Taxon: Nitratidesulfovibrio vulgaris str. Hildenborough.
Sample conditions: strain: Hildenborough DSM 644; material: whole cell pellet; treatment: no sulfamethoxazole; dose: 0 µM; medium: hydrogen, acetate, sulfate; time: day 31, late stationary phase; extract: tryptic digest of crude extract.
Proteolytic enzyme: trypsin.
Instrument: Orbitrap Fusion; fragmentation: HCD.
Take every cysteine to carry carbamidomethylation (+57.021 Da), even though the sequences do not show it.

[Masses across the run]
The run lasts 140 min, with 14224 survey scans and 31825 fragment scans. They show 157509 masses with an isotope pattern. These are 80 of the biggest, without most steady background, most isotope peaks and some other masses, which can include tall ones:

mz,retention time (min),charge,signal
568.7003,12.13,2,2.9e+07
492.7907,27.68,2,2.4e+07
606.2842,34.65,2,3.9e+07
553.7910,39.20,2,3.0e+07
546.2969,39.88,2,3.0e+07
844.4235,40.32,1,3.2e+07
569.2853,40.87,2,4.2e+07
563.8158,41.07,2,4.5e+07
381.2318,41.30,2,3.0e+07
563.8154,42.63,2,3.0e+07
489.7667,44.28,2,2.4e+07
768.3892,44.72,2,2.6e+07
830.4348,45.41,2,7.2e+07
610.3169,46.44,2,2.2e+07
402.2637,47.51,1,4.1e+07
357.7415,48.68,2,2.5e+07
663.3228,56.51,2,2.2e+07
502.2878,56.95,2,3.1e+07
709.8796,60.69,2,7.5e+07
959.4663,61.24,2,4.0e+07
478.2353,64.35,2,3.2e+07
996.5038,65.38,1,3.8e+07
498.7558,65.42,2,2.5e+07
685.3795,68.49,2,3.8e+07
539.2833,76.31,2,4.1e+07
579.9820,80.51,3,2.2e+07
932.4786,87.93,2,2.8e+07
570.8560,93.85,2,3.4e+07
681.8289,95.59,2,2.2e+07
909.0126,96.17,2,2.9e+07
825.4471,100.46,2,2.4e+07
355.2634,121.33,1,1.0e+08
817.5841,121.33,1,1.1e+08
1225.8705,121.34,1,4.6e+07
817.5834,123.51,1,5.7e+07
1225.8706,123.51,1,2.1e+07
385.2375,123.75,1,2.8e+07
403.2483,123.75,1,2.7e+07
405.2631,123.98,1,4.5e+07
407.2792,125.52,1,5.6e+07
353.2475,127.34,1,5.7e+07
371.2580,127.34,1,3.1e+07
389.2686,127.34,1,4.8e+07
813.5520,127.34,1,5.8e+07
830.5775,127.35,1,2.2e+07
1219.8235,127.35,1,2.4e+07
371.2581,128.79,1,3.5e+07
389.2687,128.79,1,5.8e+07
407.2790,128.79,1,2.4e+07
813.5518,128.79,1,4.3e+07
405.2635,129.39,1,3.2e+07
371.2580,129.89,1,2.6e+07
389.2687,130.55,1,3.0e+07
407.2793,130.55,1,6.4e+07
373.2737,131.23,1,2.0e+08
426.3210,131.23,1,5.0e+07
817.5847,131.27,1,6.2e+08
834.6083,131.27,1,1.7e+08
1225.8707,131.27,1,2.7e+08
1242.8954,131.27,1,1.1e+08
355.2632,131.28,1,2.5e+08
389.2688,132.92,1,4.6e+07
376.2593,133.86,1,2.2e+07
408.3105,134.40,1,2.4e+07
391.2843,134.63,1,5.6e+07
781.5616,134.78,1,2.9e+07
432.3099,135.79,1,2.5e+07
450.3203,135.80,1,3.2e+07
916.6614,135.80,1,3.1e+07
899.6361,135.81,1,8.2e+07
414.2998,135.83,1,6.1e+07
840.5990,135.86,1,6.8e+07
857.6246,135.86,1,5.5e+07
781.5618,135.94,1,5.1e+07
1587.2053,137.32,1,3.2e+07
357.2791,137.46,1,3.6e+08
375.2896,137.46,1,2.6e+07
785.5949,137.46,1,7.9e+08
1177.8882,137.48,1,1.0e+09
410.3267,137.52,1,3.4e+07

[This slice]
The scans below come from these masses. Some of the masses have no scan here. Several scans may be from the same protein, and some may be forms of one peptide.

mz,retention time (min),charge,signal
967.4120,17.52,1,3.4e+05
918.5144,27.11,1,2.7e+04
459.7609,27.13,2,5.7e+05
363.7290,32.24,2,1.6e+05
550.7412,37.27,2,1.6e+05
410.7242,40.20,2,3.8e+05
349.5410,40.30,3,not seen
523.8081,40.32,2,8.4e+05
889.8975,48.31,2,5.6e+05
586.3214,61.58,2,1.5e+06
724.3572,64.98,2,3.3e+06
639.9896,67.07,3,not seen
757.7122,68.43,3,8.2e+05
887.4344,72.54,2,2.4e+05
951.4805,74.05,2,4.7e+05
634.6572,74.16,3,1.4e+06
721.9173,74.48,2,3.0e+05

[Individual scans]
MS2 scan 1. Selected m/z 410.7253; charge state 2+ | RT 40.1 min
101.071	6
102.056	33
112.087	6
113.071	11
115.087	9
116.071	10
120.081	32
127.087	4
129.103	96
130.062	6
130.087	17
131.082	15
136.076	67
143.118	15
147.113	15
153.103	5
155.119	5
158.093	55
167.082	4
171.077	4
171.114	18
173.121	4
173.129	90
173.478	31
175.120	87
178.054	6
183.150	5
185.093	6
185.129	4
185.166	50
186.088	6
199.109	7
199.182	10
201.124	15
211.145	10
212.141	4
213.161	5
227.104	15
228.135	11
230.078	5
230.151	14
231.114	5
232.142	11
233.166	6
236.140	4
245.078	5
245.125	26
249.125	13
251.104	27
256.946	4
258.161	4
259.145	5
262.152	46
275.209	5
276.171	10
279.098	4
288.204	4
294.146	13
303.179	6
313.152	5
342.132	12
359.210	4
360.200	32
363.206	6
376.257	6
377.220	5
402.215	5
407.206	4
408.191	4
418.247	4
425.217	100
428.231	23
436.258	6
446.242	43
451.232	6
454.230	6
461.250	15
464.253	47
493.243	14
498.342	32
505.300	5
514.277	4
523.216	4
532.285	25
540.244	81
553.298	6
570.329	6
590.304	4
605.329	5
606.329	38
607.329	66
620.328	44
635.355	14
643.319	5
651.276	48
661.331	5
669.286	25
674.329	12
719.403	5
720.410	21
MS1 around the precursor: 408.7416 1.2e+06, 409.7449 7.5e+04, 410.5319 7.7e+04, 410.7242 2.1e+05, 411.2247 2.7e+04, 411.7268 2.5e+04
Assigned peaks: immonium E (102.056), y(1)-18 (129.103), y(1)-17 (130.087), y(1) (147.113), a(2) (173.129), b(2) (201.124), y(2) (275.209), y(6)^2 (360.200), y(3) (376.257), precursor-17^2 (402.215), y(4) (505.300), y(5) (620.328), y(6) (719.403)
Assignment: TVDETKK (prob. 90%)

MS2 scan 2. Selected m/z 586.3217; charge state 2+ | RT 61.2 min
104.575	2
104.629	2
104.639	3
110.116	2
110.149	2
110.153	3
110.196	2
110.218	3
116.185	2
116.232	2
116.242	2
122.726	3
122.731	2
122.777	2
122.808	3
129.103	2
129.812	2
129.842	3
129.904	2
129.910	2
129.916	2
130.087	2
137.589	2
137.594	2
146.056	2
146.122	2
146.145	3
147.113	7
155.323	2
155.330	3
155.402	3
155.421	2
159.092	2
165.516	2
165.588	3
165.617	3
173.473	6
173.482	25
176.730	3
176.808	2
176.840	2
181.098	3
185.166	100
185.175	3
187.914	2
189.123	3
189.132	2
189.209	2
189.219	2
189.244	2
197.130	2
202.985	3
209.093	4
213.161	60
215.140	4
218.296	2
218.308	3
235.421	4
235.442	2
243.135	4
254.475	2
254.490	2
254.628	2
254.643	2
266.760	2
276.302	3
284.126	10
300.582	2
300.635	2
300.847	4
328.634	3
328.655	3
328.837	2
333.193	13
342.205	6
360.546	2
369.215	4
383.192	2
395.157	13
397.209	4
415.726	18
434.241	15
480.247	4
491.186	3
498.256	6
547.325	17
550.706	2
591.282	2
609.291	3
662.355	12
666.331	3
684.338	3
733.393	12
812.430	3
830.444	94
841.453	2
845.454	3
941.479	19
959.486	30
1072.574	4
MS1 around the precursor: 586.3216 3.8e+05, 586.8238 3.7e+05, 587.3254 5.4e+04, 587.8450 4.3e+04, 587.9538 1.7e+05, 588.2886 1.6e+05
Assigned peaks: y(1)-18 (129.103), y(1)-17 (130.087), y(1) (147.113), immonium W (159.092), a(2) (185.166), internal-LT-18 (197.130), b(2) (213.161), internal-LT (215.140), internal-LE (243.135), internal-PAD (284.126), y(2) (333.193), b(3) (342.205), internal-PADL (397.209), y(7)^2 (415.726), y(3) (434.241), y(8)^2 (480.247), internal-PADLT (498.256), y(4) (547.325), y(5) (662.355), internal-PADLTW (684.338), y(6) (733.393), y(7)-18 (812.430), y(7) (830.444), y(8)-18 (941.479), y(8) (959.486), y(9) (1072.574)
Assignment: VLEPADLTWK (prob. 99%)

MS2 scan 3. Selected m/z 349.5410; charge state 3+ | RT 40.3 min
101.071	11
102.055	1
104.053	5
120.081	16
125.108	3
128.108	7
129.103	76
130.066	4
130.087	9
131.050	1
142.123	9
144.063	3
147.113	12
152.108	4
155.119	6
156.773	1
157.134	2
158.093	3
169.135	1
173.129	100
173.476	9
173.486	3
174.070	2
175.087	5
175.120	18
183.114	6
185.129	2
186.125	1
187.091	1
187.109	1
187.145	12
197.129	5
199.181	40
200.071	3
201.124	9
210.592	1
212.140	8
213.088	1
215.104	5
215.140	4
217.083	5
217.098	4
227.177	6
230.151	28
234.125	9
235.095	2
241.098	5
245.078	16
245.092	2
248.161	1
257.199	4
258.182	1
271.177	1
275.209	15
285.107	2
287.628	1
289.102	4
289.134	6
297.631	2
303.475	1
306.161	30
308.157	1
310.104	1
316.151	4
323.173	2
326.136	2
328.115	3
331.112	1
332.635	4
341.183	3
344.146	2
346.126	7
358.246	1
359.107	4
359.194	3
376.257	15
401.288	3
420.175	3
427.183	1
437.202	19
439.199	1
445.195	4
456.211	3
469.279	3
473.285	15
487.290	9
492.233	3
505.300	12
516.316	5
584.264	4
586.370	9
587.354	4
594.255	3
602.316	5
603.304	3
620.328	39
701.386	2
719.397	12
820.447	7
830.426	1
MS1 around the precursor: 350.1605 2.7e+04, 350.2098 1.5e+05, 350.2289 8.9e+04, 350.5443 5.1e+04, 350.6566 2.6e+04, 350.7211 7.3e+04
Against scan 1, this peptide measures about 226.17 Da heavier. Recurring here: that scan's y(1), y(2), y(3), y(4), y(5) and y(6).
Assigned peaks: immonium E (102.055), y(1)-18 (129.103), y(1)-17 (130.087), y(1) (147.113), a(2) (199.181), b(2) (227.177), y(2)-18 (257.199), y(2)-17 (258.182), y(2) (275.209), internal-TVD (316.151), internal-VDE-18 (326.136), internal-DET-18 (328.115), internal-ETK-18 (341.183), internal-VDE (344.146), internal-DET (346.126), y(3)-18 (358.246), internal-ETK (359.194), y(3) (376.257), internal-TVDE (445.195), y(4)-18 (487.290), y(4) (505.300), y(5)-18 (602.316), y(5)-17 (603.304), y(5) (620.328), y(6)-18 (701.386), y(6) (719.397), y(7) (820.447)
Assignment: LLTVDETKK (prob. 99%)

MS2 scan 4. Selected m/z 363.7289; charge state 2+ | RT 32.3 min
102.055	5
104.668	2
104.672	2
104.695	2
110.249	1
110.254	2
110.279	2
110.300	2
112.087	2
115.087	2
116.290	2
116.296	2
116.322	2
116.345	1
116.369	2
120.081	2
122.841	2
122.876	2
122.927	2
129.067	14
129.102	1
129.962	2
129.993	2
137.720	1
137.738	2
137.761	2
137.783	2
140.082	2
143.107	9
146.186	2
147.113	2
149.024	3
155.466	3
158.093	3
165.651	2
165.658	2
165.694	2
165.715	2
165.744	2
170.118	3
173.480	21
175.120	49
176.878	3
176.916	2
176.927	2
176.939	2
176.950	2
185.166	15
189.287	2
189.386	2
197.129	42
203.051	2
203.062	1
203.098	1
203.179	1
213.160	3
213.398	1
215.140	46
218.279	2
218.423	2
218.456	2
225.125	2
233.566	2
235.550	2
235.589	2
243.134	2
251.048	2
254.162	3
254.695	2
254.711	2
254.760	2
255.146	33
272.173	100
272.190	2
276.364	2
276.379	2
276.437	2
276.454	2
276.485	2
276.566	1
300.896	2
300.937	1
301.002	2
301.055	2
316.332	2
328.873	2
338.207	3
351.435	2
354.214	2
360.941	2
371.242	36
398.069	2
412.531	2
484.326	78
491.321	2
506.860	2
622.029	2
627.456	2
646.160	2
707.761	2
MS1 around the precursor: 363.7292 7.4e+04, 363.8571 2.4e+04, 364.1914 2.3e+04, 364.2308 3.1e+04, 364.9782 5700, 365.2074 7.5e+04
Assigned peaks: none made
Assignment: no reliable match

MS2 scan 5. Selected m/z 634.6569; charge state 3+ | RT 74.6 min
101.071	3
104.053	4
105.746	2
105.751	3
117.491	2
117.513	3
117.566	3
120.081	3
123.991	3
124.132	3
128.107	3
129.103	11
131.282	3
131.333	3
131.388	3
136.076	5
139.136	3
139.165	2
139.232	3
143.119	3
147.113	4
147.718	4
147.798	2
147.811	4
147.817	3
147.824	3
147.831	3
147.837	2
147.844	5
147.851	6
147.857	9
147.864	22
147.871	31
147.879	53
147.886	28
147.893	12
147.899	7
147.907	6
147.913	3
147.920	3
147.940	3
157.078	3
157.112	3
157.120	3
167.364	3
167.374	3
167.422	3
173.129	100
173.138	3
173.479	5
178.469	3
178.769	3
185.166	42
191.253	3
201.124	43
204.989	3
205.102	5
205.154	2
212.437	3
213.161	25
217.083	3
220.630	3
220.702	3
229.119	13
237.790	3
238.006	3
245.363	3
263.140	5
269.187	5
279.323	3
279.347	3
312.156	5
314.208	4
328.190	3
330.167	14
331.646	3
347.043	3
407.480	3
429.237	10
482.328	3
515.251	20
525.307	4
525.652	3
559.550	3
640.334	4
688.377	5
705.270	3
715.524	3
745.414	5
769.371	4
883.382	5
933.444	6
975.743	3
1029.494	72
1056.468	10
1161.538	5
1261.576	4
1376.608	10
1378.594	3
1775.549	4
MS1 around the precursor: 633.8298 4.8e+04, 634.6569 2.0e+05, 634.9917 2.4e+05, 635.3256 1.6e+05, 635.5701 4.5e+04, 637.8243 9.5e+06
Assigned peaks: immonium M (104.053), y(1)-18 (129.103), immonium Y (136.076), y(1) (147.113), a(2) (173.129), b(2) (201.124), y(5)-17^2 (312.156), b(3) (314.208), internal-VID (328.190), internal-IDT (330.167), internal-VIDT (429.237), y(8)^2 (515.251), y(4) (525.307), y(5) (640.334), y(6) (769.371), y(8) (1029.494), y(10) (1261.576), y(11) (1376.608)
Assignment: TVLVIDTMPYEDSYKK (prob. 99%)

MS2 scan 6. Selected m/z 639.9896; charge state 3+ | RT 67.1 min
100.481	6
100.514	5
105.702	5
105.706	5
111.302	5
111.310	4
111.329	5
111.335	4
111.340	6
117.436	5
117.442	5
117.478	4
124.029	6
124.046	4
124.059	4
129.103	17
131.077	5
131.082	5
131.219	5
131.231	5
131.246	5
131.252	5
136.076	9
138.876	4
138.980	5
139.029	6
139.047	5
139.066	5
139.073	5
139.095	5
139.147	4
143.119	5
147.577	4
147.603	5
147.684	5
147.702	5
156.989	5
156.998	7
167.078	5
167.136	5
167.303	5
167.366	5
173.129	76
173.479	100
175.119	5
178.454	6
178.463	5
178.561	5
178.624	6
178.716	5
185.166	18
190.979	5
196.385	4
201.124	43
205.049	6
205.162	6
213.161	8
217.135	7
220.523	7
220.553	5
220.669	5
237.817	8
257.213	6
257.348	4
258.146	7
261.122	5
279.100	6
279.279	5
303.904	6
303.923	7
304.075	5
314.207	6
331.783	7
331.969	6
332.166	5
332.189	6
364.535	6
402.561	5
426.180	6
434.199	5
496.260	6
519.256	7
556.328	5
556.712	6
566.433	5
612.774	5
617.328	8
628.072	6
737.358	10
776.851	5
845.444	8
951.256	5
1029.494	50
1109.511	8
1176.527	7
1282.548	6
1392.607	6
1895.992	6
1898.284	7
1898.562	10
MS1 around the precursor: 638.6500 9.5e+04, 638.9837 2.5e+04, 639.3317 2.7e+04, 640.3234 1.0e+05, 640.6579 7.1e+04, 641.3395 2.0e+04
Against scan 5, the neutral mass is about 16.00 Da heavier. Recurring here: scan 5's b(2), b(3) and y(8). Moved by the same mass: scan 5's y(11) to 1392.607.
Assigned peaks: y(1)-18 (129.103), immonium Y (136.076), a(2) (173.129), b(2) (201.124), b(3) (314.207), y(8) (1029.494), y(9) (1176.527), y(11) (1392.607)
Assignment: TVLVIDTM[+15.9949]PYEDSYKK (prob. 90%)

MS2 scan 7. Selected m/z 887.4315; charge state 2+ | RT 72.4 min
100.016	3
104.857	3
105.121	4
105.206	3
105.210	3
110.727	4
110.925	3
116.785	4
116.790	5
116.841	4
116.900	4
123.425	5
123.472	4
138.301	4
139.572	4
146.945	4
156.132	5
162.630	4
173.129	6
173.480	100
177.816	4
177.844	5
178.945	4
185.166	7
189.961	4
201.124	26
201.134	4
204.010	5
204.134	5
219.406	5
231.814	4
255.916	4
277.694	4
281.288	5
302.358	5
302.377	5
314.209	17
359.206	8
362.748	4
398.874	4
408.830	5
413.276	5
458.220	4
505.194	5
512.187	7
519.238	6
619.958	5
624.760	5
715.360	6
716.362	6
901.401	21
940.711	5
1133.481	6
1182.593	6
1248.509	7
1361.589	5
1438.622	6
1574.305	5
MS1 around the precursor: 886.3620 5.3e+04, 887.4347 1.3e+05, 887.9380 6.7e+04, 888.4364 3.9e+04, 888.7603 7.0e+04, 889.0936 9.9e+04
Against scan 5, this peptide measures about 128.10 Da lighter. The peaks in common include scan 5's b(2) and b(3). Shifted by that mass: scan 5's y(8) to 901.401 (y(7) here), y(10) to 1133.481 (y(9) here), y(11) to 1248.509 (y(10) here).
Assigned peaks: a(2) (173.129), b(2) (201.124), b(3) (314.209), b(4) (413.276), internal-PYED (505.194), y(10)^2 (624.760), y(7) (901.401), y(9) (1133.481), y(10) (1248.509), y(11) (1361.589)
Assignment: TVLVIDTMPYEDSYK (prob. 90%)

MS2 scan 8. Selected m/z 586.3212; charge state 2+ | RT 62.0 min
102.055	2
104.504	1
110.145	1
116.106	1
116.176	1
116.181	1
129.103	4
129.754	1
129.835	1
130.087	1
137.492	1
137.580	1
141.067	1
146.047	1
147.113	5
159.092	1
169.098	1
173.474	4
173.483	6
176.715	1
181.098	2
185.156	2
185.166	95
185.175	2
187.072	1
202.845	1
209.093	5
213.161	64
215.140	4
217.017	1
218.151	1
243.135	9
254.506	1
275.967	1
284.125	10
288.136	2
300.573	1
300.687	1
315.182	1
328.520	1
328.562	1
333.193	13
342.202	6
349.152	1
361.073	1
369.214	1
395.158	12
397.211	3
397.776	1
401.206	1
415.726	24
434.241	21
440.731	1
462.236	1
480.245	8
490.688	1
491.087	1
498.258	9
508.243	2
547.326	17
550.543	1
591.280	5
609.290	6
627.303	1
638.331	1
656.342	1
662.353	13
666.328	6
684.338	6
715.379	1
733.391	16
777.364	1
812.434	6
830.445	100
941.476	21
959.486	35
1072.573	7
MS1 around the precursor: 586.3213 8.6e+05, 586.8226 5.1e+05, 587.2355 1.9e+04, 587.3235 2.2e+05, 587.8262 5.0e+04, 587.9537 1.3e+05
The same precursor as scan 2. Recurring here: that scan's y(4), y(5), y(6), y(7), y(7)^2, y(8), y(8)^2 and y(9).
Assigned peaks: immonium E (102.055), y(1)-18 (129.103), y(1)-17 (130.087), y(1) (147.113), immonium W (159.092), internal-PA (169.098), a(2) (185.166), internal-AD (187.072), b(2) (213.161), internal-LT (215.140), internal-LE (243.135), internal-PAD (284.125), internal-TW (288.136), y(2)-18 (315.182), y(2) (333.193), b(3) (342.202), internal-PADL (397.211), internal-ADLT (401.206), y(7)^2 (415.726), y(3) (434.241), y(8)^2 (480.245), internal-PADLT (498.258), y(4) (547.326), y(5) (662.353), internal-PADLTW (684.338), y(6)-18 (715.379), y(6) (733.391), y(7)-18 (812.434), y(7) (830.445), y(8)-18 (941.476), y(8) (959.486), y(9) (1072.573)
Assignment: VLEPADLTWK (prob. 99%)

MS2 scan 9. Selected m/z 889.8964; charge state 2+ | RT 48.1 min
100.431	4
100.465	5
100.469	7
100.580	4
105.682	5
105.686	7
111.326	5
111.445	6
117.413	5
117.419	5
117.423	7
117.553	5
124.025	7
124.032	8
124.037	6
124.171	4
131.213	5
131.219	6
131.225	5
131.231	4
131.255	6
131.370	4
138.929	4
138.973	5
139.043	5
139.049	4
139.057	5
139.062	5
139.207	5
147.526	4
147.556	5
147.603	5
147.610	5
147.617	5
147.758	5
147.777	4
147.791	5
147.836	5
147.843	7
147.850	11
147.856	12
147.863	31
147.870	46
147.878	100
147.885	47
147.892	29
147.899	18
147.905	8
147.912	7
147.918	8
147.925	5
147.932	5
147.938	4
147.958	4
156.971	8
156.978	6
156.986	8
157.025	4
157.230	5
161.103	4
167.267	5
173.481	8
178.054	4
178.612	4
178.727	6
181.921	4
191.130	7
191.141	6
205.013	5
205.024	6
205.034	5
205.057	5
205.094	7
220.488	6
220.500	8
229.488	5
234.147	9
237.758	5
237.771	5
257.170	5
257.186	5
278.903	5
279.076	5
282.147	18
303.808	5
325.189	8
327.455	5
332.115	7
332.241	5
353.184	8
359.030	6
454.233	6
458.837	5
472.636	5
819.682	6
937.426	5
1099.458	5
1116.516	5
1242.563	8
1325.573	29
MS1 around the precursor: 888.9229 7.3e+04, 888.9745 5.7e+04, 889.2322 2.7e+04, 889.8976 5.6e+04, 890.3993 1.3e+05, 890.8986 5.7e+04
Assigned peaks: none made
Assignment: unassigned

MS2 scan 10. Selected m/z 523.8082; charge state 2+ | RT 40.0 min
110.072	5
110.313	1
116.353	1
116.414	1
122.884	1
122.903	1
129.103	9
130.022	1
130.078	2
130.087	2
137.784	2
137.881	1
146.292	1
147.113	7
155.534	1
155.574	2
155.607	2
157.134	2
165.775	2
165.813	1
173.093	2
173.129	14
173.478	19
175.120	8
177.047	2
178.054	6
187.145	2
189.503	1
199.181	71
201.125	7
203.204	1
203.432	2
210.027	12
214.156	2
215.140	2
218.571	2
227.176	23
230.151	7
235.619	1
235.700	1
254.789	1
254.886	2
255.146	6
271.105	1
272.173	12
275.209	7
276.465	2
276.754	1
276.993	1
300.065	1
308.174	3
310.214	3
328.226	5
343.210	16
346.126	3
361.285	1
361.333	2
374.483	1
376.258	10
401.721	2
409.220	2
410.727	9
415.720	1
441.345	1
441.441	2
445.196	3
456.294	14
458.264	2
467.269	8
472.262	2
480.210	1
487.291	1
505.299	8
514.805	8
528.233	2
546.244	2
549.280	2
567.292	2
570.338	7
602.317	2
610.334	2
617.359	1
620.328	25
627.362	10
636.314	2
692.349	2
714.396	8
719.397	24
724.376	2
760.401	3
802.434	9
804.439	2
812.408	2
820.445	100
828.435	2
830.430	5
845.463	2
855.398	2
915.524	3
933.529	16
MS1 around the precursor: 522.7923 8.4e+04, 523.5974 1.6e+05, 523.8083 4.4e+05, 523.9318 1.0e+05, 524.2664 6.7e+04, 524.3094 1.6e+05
Same neutral mass as scan 3, in a different charge state and at about the same time. Recurring here: scan 3's b(2), y(1), y(2), y(3), y(4), y(5), y(6) and y(7).
Assigned peaks: y(1)-18 (129.103), y(1)-17 (130.087), y(1) (147.113), internal-TV-28 (173.129), internal-LT-28 (187.145), a(2) (199.181), internal-TV (201.125), internal-LT (215.140), b(2) (227.176), internal-TK (230.151), y(2) (275.209), b(3)-18 (310.214), b(3) (328.226), internal-DET (346.126), y(3) (376.258), y(7)-18^2 (401.721), y(7)^2 (410.727), internal-TVDE (445.196), y(8)-18^2 (458.264), y(8)^2 (467.269), y(4)-18 (487.291), y(4) (505.299), precursor-18^2 (514.805), y(5)-18 (602.317), y(5) (620.328), y(6) (719.397), y(7)-18 (802.434), y(7) (820.445), y(8)-18 (915.524), y(8) (933.529)
Assignment: LLTVDETKK (prob. 99%)

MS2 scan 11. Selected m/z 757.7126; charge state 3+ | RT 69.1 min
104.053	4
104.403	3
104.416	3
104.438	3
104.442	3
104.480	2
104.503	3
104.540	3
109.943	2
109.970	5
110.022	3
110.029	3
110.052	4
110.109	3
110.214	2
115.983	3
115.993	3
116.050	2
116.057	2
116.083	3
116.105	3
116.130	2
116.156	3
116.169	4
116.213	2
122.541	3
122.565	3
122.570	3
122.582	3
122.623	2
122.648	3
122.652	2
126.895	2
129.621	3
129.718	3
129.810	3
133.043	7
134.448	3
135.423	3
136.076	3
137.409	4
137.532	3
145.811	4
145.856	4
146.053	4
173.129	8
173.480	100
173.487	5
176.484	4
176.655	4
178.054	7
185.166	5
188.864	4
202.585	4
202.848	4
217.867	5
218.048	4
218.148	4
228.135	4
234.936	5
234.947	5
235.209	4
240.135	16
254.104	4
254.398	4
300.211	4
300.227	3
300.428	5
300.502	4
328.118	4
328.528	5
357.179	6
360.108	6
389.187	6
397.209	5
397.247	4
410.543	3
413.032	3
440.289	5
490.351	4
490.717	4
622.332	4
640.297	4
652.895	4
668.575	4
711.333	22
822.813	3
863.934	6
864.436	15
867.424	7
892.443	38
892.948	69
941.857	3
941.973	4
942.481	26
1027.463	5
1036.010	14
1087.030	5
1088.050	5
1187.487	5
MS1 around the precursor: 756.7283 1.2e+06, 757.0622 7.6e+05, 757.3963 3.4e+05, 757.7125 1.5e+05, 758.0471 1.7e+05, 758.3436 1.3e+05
Assigned peaks: immonium M (104.053), immonium C(cam) (133.043), a(2) (173.129), b(3)-18 (240.135), b(4) (389.187), y(15)^2 (863.934), y(16)^2 (892.443), y(16)^2 13C (892.948), y(17)^2 (941.973), y(19)^2 (1036.010)
Assignment: VTGMVGPCNITSLPSEEPARR (prob. 60%)
Likely also present: IGGIVANNASGMCCGVAENSYK, charge 3, m/z 758.01; its peaks: b(3) (228.135), y(3) (397.209), b(5) (440.289), y(5) (640.297), y(6) (711.333), y(8) (867.424), y(10) (1187.487)

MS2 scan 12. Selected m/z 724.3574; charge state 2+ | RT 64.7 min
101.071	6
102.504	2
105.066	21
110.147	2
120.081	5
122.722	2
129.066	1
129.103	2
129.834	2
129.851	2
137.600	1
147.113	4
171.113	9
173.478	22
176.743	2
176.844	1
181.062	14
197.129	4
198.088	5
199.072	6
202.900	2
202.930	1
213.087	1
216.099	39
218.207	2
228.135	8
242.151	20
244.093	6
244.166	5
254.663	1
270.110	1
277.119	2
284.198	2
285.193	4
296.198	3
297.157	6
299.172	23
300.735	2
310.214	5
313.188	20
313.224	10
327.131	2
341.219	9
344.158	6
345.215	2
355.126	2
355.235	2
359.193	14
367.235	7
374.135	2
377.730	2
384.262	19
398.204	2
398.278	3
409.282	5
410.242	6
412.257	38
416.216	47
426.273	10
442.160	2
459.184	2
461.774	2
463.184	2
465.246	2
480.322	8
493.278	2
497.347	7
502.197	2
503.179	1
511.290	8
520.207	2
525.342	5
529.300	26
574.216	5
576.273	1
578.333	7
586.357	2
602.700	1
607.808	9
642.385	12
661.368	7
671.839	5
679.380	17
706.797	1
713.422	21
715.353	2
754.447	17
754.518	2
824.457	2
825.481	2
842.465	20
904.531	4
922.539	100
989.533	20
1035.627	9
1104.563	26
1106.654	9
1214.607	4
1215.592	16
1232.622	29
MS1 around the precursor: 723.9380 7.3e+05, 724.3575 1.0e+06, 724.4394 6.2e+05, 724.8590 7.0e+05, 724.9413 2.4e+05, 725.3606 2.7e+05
Assigned peaks: immonium Q (101.071), immonium F (120.081), y(1)-18 (129.103), y(1) (147.113), b(2)-18 (198.088), b(2)-17 (199.072), b(2) (216.099), internal-GPD (270.110), internal-LLG (284.198), b(3)-17 (327.131), b(3) (344.158), internal-ALLG (355.235), y(3) (359.193), y(4)-18 (398.204), y(4) (416.216), b(4)-17 (442.160), b(4) (459.184), internal-DFEA (463.184), y(5)-18 (511.290), internal-QDFE (520.207), y(5) (529.300), y(11)-18^2 (607.808), y(6) (642.385), y(12)-18^2 (671.839), y(7) (713.422), precursor-18^2 (715.353), y(8)-18 (824.457), y(8) (842.465), y(9) (989.533), y(10) (1104.563), y(11)-18 (1214.607), y(11)-17 (1215.592), y(11) (1232.622)
Assignment: SQQDFEALLGPDK (prob. 99%)

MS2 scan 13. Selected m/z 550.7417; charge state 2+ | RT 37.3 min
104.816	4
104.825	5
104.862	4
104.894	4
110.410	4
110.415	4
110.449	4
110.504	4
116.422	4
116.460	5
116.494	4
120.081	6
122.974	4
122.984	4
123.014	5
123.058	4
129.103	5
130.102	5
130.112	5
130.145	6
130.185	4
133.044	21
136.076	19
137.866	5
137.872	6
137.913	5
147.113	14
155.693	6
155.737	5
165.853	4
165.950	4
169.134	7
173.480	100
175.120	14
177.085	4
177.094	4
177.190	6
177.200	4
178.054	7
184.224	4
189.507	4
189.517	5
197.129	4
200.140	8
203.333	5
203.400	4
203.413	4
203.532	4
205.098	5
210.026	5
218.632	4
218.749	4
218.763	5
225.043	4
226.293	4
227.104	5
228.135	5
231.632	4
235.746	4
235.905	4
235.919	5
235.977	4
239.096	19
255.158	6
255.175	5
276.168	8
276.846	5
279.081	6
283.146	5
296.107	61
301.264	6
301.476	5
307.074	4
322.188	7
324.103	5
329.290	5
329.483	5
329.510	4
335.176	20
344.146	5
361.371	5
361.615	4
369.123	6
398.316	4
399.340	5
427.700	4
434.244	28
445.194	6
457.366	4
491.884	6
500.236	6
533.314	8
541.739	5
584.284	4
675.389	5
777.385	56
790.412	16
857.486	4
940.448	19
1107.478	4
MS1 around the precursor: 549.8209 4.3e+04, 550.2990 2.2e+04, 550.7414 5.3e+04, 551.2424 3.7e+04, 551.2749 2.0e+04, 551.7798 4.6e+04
Assigned peaks: y(1)-18 (129.103), a(1) (133.044), immonium Y (136.076), y(1) (147.113), a(2) (296.107), b(2) (324.103), y(3) (335.176), internal-DEV (344.146), y(4) (434.244), y(5) (533.314), precursor-18^2 (541.739), y(7) (777.385), y(8) (940.448)
Assignment: CYDEVVGMK (prob. 99%)

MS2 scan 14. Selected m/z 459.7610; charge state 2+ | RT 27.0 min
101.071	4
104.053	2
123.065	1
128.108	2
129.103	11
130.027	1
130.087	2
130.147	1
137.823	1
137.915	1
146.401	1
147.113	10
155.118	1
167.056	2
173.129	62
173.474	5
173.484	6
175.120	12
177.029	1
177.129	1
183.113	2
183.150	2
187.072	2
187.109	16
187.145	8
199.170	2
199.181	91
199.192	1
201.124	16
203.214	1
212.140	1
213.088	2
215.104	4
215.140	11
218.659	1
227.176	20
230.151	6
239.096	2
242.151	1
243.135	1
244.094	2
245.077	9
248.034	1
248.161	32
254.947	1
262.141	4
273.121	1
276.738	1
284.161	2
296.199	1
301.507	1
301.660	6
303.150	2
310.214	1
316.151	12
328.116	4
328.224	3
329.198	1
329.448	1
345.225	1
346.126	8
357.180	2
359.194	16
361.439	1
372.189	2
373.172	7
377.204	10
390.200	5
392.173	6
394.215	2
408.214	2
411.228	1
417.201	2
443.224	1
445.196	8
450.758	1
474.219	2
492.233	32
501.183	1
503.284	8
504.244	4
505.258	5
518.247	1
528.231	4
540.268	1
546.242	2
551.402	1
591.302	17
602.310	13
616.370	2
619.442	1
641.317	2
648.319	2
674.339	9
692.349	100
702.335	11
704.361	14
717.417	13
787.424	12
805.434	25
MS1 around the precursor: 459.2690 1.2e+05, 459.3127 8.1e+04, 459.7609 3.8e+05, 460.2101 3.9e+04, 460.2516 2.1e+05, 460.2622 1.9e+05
Relative to scan 3, this peptide measures about 128.09 Da lighter. Recurring here: scan 3's b(2) and y(1). Shifted by that mass: scan 3's y(3) to 248.161 (y(2) here), y(4) to 377.204 (y(3) here), y(5) to 492.233 (y(4) here), y(6) to 591.302 (y(5) here), y(7) to 692.349 (y(6) here).
Assigned peaks: y(1)-18 (129.103), y(1)-17 (130.087), y(1) (147.113), internal-VD-28 (187.109), internal-LT-28 (187.145), a(2) (199.181), internal-VD (215.104), internal-LT (215.140), b(2) (227.176), y(2)-18 (230.151), internal-DE (245.077), y(2) (248.161), b(3)-18 (310.214), internal-TVD (316.151), internal-DET-18 (328.116), b(3) (328.224), internal-DET (346.126), y(3)-18 (359.194), y(3) (377.204), y(7)-18^2 (394.215), internal-TVDE (445.196), precursor-18^2 (450.758), y(4)-18 (474.219), y(4) (492.233), y(5) (591.302), y(6)-18 (674.339), y(6) (692.349), y(7)-18 (787.424), y(7) (805.434)
Assignment: LLTVDETK (prob. 99%)
Likely also present: TVTLIQDK, charge 2, m/z 459.27; its peaks: b(2) (201.124), y(2) (262.141), y(3) (390.200), y(4) (503.284), y(5) (616.370), y(6) (717.417)

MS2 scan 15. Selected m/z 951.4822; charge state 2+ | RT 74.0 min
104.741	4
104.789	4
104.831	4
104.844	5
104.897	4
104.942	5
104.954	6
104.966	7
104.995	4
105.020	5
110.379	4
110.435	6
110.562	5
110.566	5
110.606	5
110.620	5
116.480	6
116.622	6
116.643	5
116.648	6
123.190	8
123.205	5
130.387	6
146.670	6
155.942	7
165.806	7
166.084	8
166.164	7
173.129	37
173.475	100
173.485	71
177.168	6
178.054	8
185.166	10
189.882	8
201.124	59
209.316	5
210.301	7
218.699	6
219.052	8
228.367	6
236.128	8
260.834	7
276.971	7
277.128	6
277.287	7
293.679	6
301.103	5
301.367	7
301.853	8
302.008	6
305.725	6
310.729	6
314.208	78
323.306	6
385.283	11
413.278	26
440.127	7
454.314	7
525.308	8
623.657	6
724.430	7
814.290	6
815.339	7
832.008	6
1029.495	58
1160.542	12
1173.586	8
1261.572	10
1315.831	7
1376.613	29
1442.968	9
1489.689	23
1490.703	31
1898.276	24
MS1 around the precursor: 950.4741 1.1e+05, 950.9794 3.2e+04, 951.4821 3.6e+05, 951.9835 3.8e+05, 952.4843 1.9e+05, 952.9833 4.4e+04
The same neutral mass as scan 5, at another charge. The peaks in common include scan 5's b(2), b(3), y(4), y(8), y(10) and y(11).
Assigned peaks: a(2) (173.129), b(2) (201.124), b(3) (314.208), a(4) (385.283), b(4) (413.278), y(4) (525.308), b(7)-18 (724.430), y(8) (1029.495), y(9) (1160.542), y(10) (1261.572), y(11) (1376.613), y(12) (1489.689), y(12) 13C (1490.703)
Assignment: TVLVIDTMPYEDSYKK (prob. 99%)

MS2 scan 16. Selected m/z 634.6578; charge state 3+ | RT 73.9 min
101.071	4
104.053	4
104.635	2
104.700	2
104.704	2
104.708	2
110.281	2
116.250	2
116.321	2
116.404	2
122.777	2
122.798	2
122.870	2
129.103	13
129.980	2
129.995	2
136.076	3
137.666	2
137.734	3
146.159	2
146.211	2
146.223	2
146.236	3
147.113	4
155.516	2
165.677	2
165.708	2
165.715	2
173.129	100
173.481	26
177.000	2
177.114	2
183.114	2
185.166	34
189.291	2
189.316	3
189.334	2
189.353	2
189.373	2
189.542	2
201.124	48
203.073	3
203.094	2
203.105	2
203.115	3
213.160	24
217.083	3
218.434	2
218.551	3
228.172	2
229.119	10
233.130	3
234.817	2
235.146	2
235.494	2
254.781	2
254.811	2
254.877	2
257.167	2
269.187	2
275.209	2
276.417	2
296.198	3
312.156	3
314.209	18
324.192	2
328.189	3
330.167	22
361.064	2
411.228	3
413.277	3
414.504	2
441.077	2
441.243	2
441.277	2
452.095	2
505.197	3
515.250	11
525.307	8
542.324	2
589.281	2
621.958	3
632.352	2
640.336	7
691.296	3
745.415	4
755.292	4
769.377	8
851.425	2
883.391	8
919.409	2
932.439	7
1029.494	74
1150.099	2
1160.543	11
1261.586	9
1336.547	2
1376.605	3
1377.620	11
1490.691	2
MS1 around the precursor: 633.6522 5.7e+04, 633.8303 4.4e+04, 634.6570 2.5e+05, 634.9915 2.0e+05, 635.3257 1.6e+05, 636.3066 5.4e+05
Same neutral mass as scan 15, in a different charge state and at about the same time. Shared peaks include scan 15's b(2), b(3), b(4), y(4), y(8), y(9), y(10) and y(11).
Assigned peaks: immonium M (104.053), y(1)-18 (129.103), immonium Y (136.076), y(1) (147.113), a(2) (173.129), b(2)-18 (183.114), internal-VL-28 (185.166), b(2) (201.124), internal-VL (213.160), internal-DT (217.083), internal-ID (229.119), y(2) (275.209), b(3)-18 (296.198), y(5)-17^2 (312.156), b(3) (314.209), internal-VID (328.189), internal-IDT (330.167), b(4) (413.277), internal-PYED (505.197), y(8)^2 (515.250), y(4) (525.307), y(5) (640.336), internal-PYEDSY (755.292), y(6) (769.377), y(14)^2 (851.425), y(7) (932.439), y(8) (1029.494), y(9) (1160.543), y(10) (1261.586), y(11) (1376.605)
Assignment: TVLVIDTMPYEDSYKK (prob. 99%)

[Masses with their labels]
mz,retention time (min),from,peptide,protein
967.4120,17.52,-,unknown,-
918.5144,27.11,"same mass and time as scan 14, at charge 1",LLTVDETK,Rhodanese-like domain protein (Q727V2)
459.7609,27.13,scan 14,LLTVDETK,Rhodanese-like domain protein (Q727V2)
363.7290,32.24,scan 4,unknown,-
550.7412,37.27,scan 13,CYDEVVGMK,NeuB family protein (Q72F65)
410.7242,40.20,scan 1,TVDETKK,Rhodanese-like domain protein (Q727V2)
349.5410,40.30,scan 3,LLTVDETKK,Rhodanese-like domain protein (Q727V2)
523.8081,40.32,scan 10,LLTVDETKK,Rhodanese-like domain protein (Q727V2)
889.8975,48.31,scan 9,unknown,-
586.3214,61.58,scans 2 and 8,VLEPADLTWK,NeuB family protein (Q72F65)
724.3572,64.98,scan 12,SQQDFEALLGPDK,Rhodanese-like domain protein (Q727V2)
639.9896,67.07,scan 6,TVLVIDTM[+15.9949]PYEDSYKK,Rhodanese-like domain protein (Q727V2)
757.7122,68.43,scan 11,VTGMVGPCNITSLPSEEPARR (uncertain),"NeuB family protein (Q72F65), if the peptide is right"
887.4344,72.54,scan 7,TVLVIDTMPYEDSYK,Rhodanese-like domain protein (Q727V2)
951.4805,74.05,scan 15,TVLVIDTMPYEDSYKK,Rhodanese-like domain protein (Q727V2)
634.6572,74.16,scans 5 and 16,TVLVIDTMPYEDSYKK,Rhodanese-like domain protein (Q727V2)
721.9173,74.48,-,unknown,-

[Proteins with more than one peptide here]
- Scans 1, 3, 5, 6, 7, 10, 12, 14, 15 and 16: 6 peptides of Rhodanese-like domain protein (DVU_2752, Q727V2). These scans cover residues 51-59, 66-81 and 109-121 of its 173 residues.
- Scans 2, 8 and 13: 2 peptides of NeuB family protein (DVU_0349, Q72F65). These scans cover residues 308-317 and 327-335 of its 352 residues. Scan 11 may belong here too.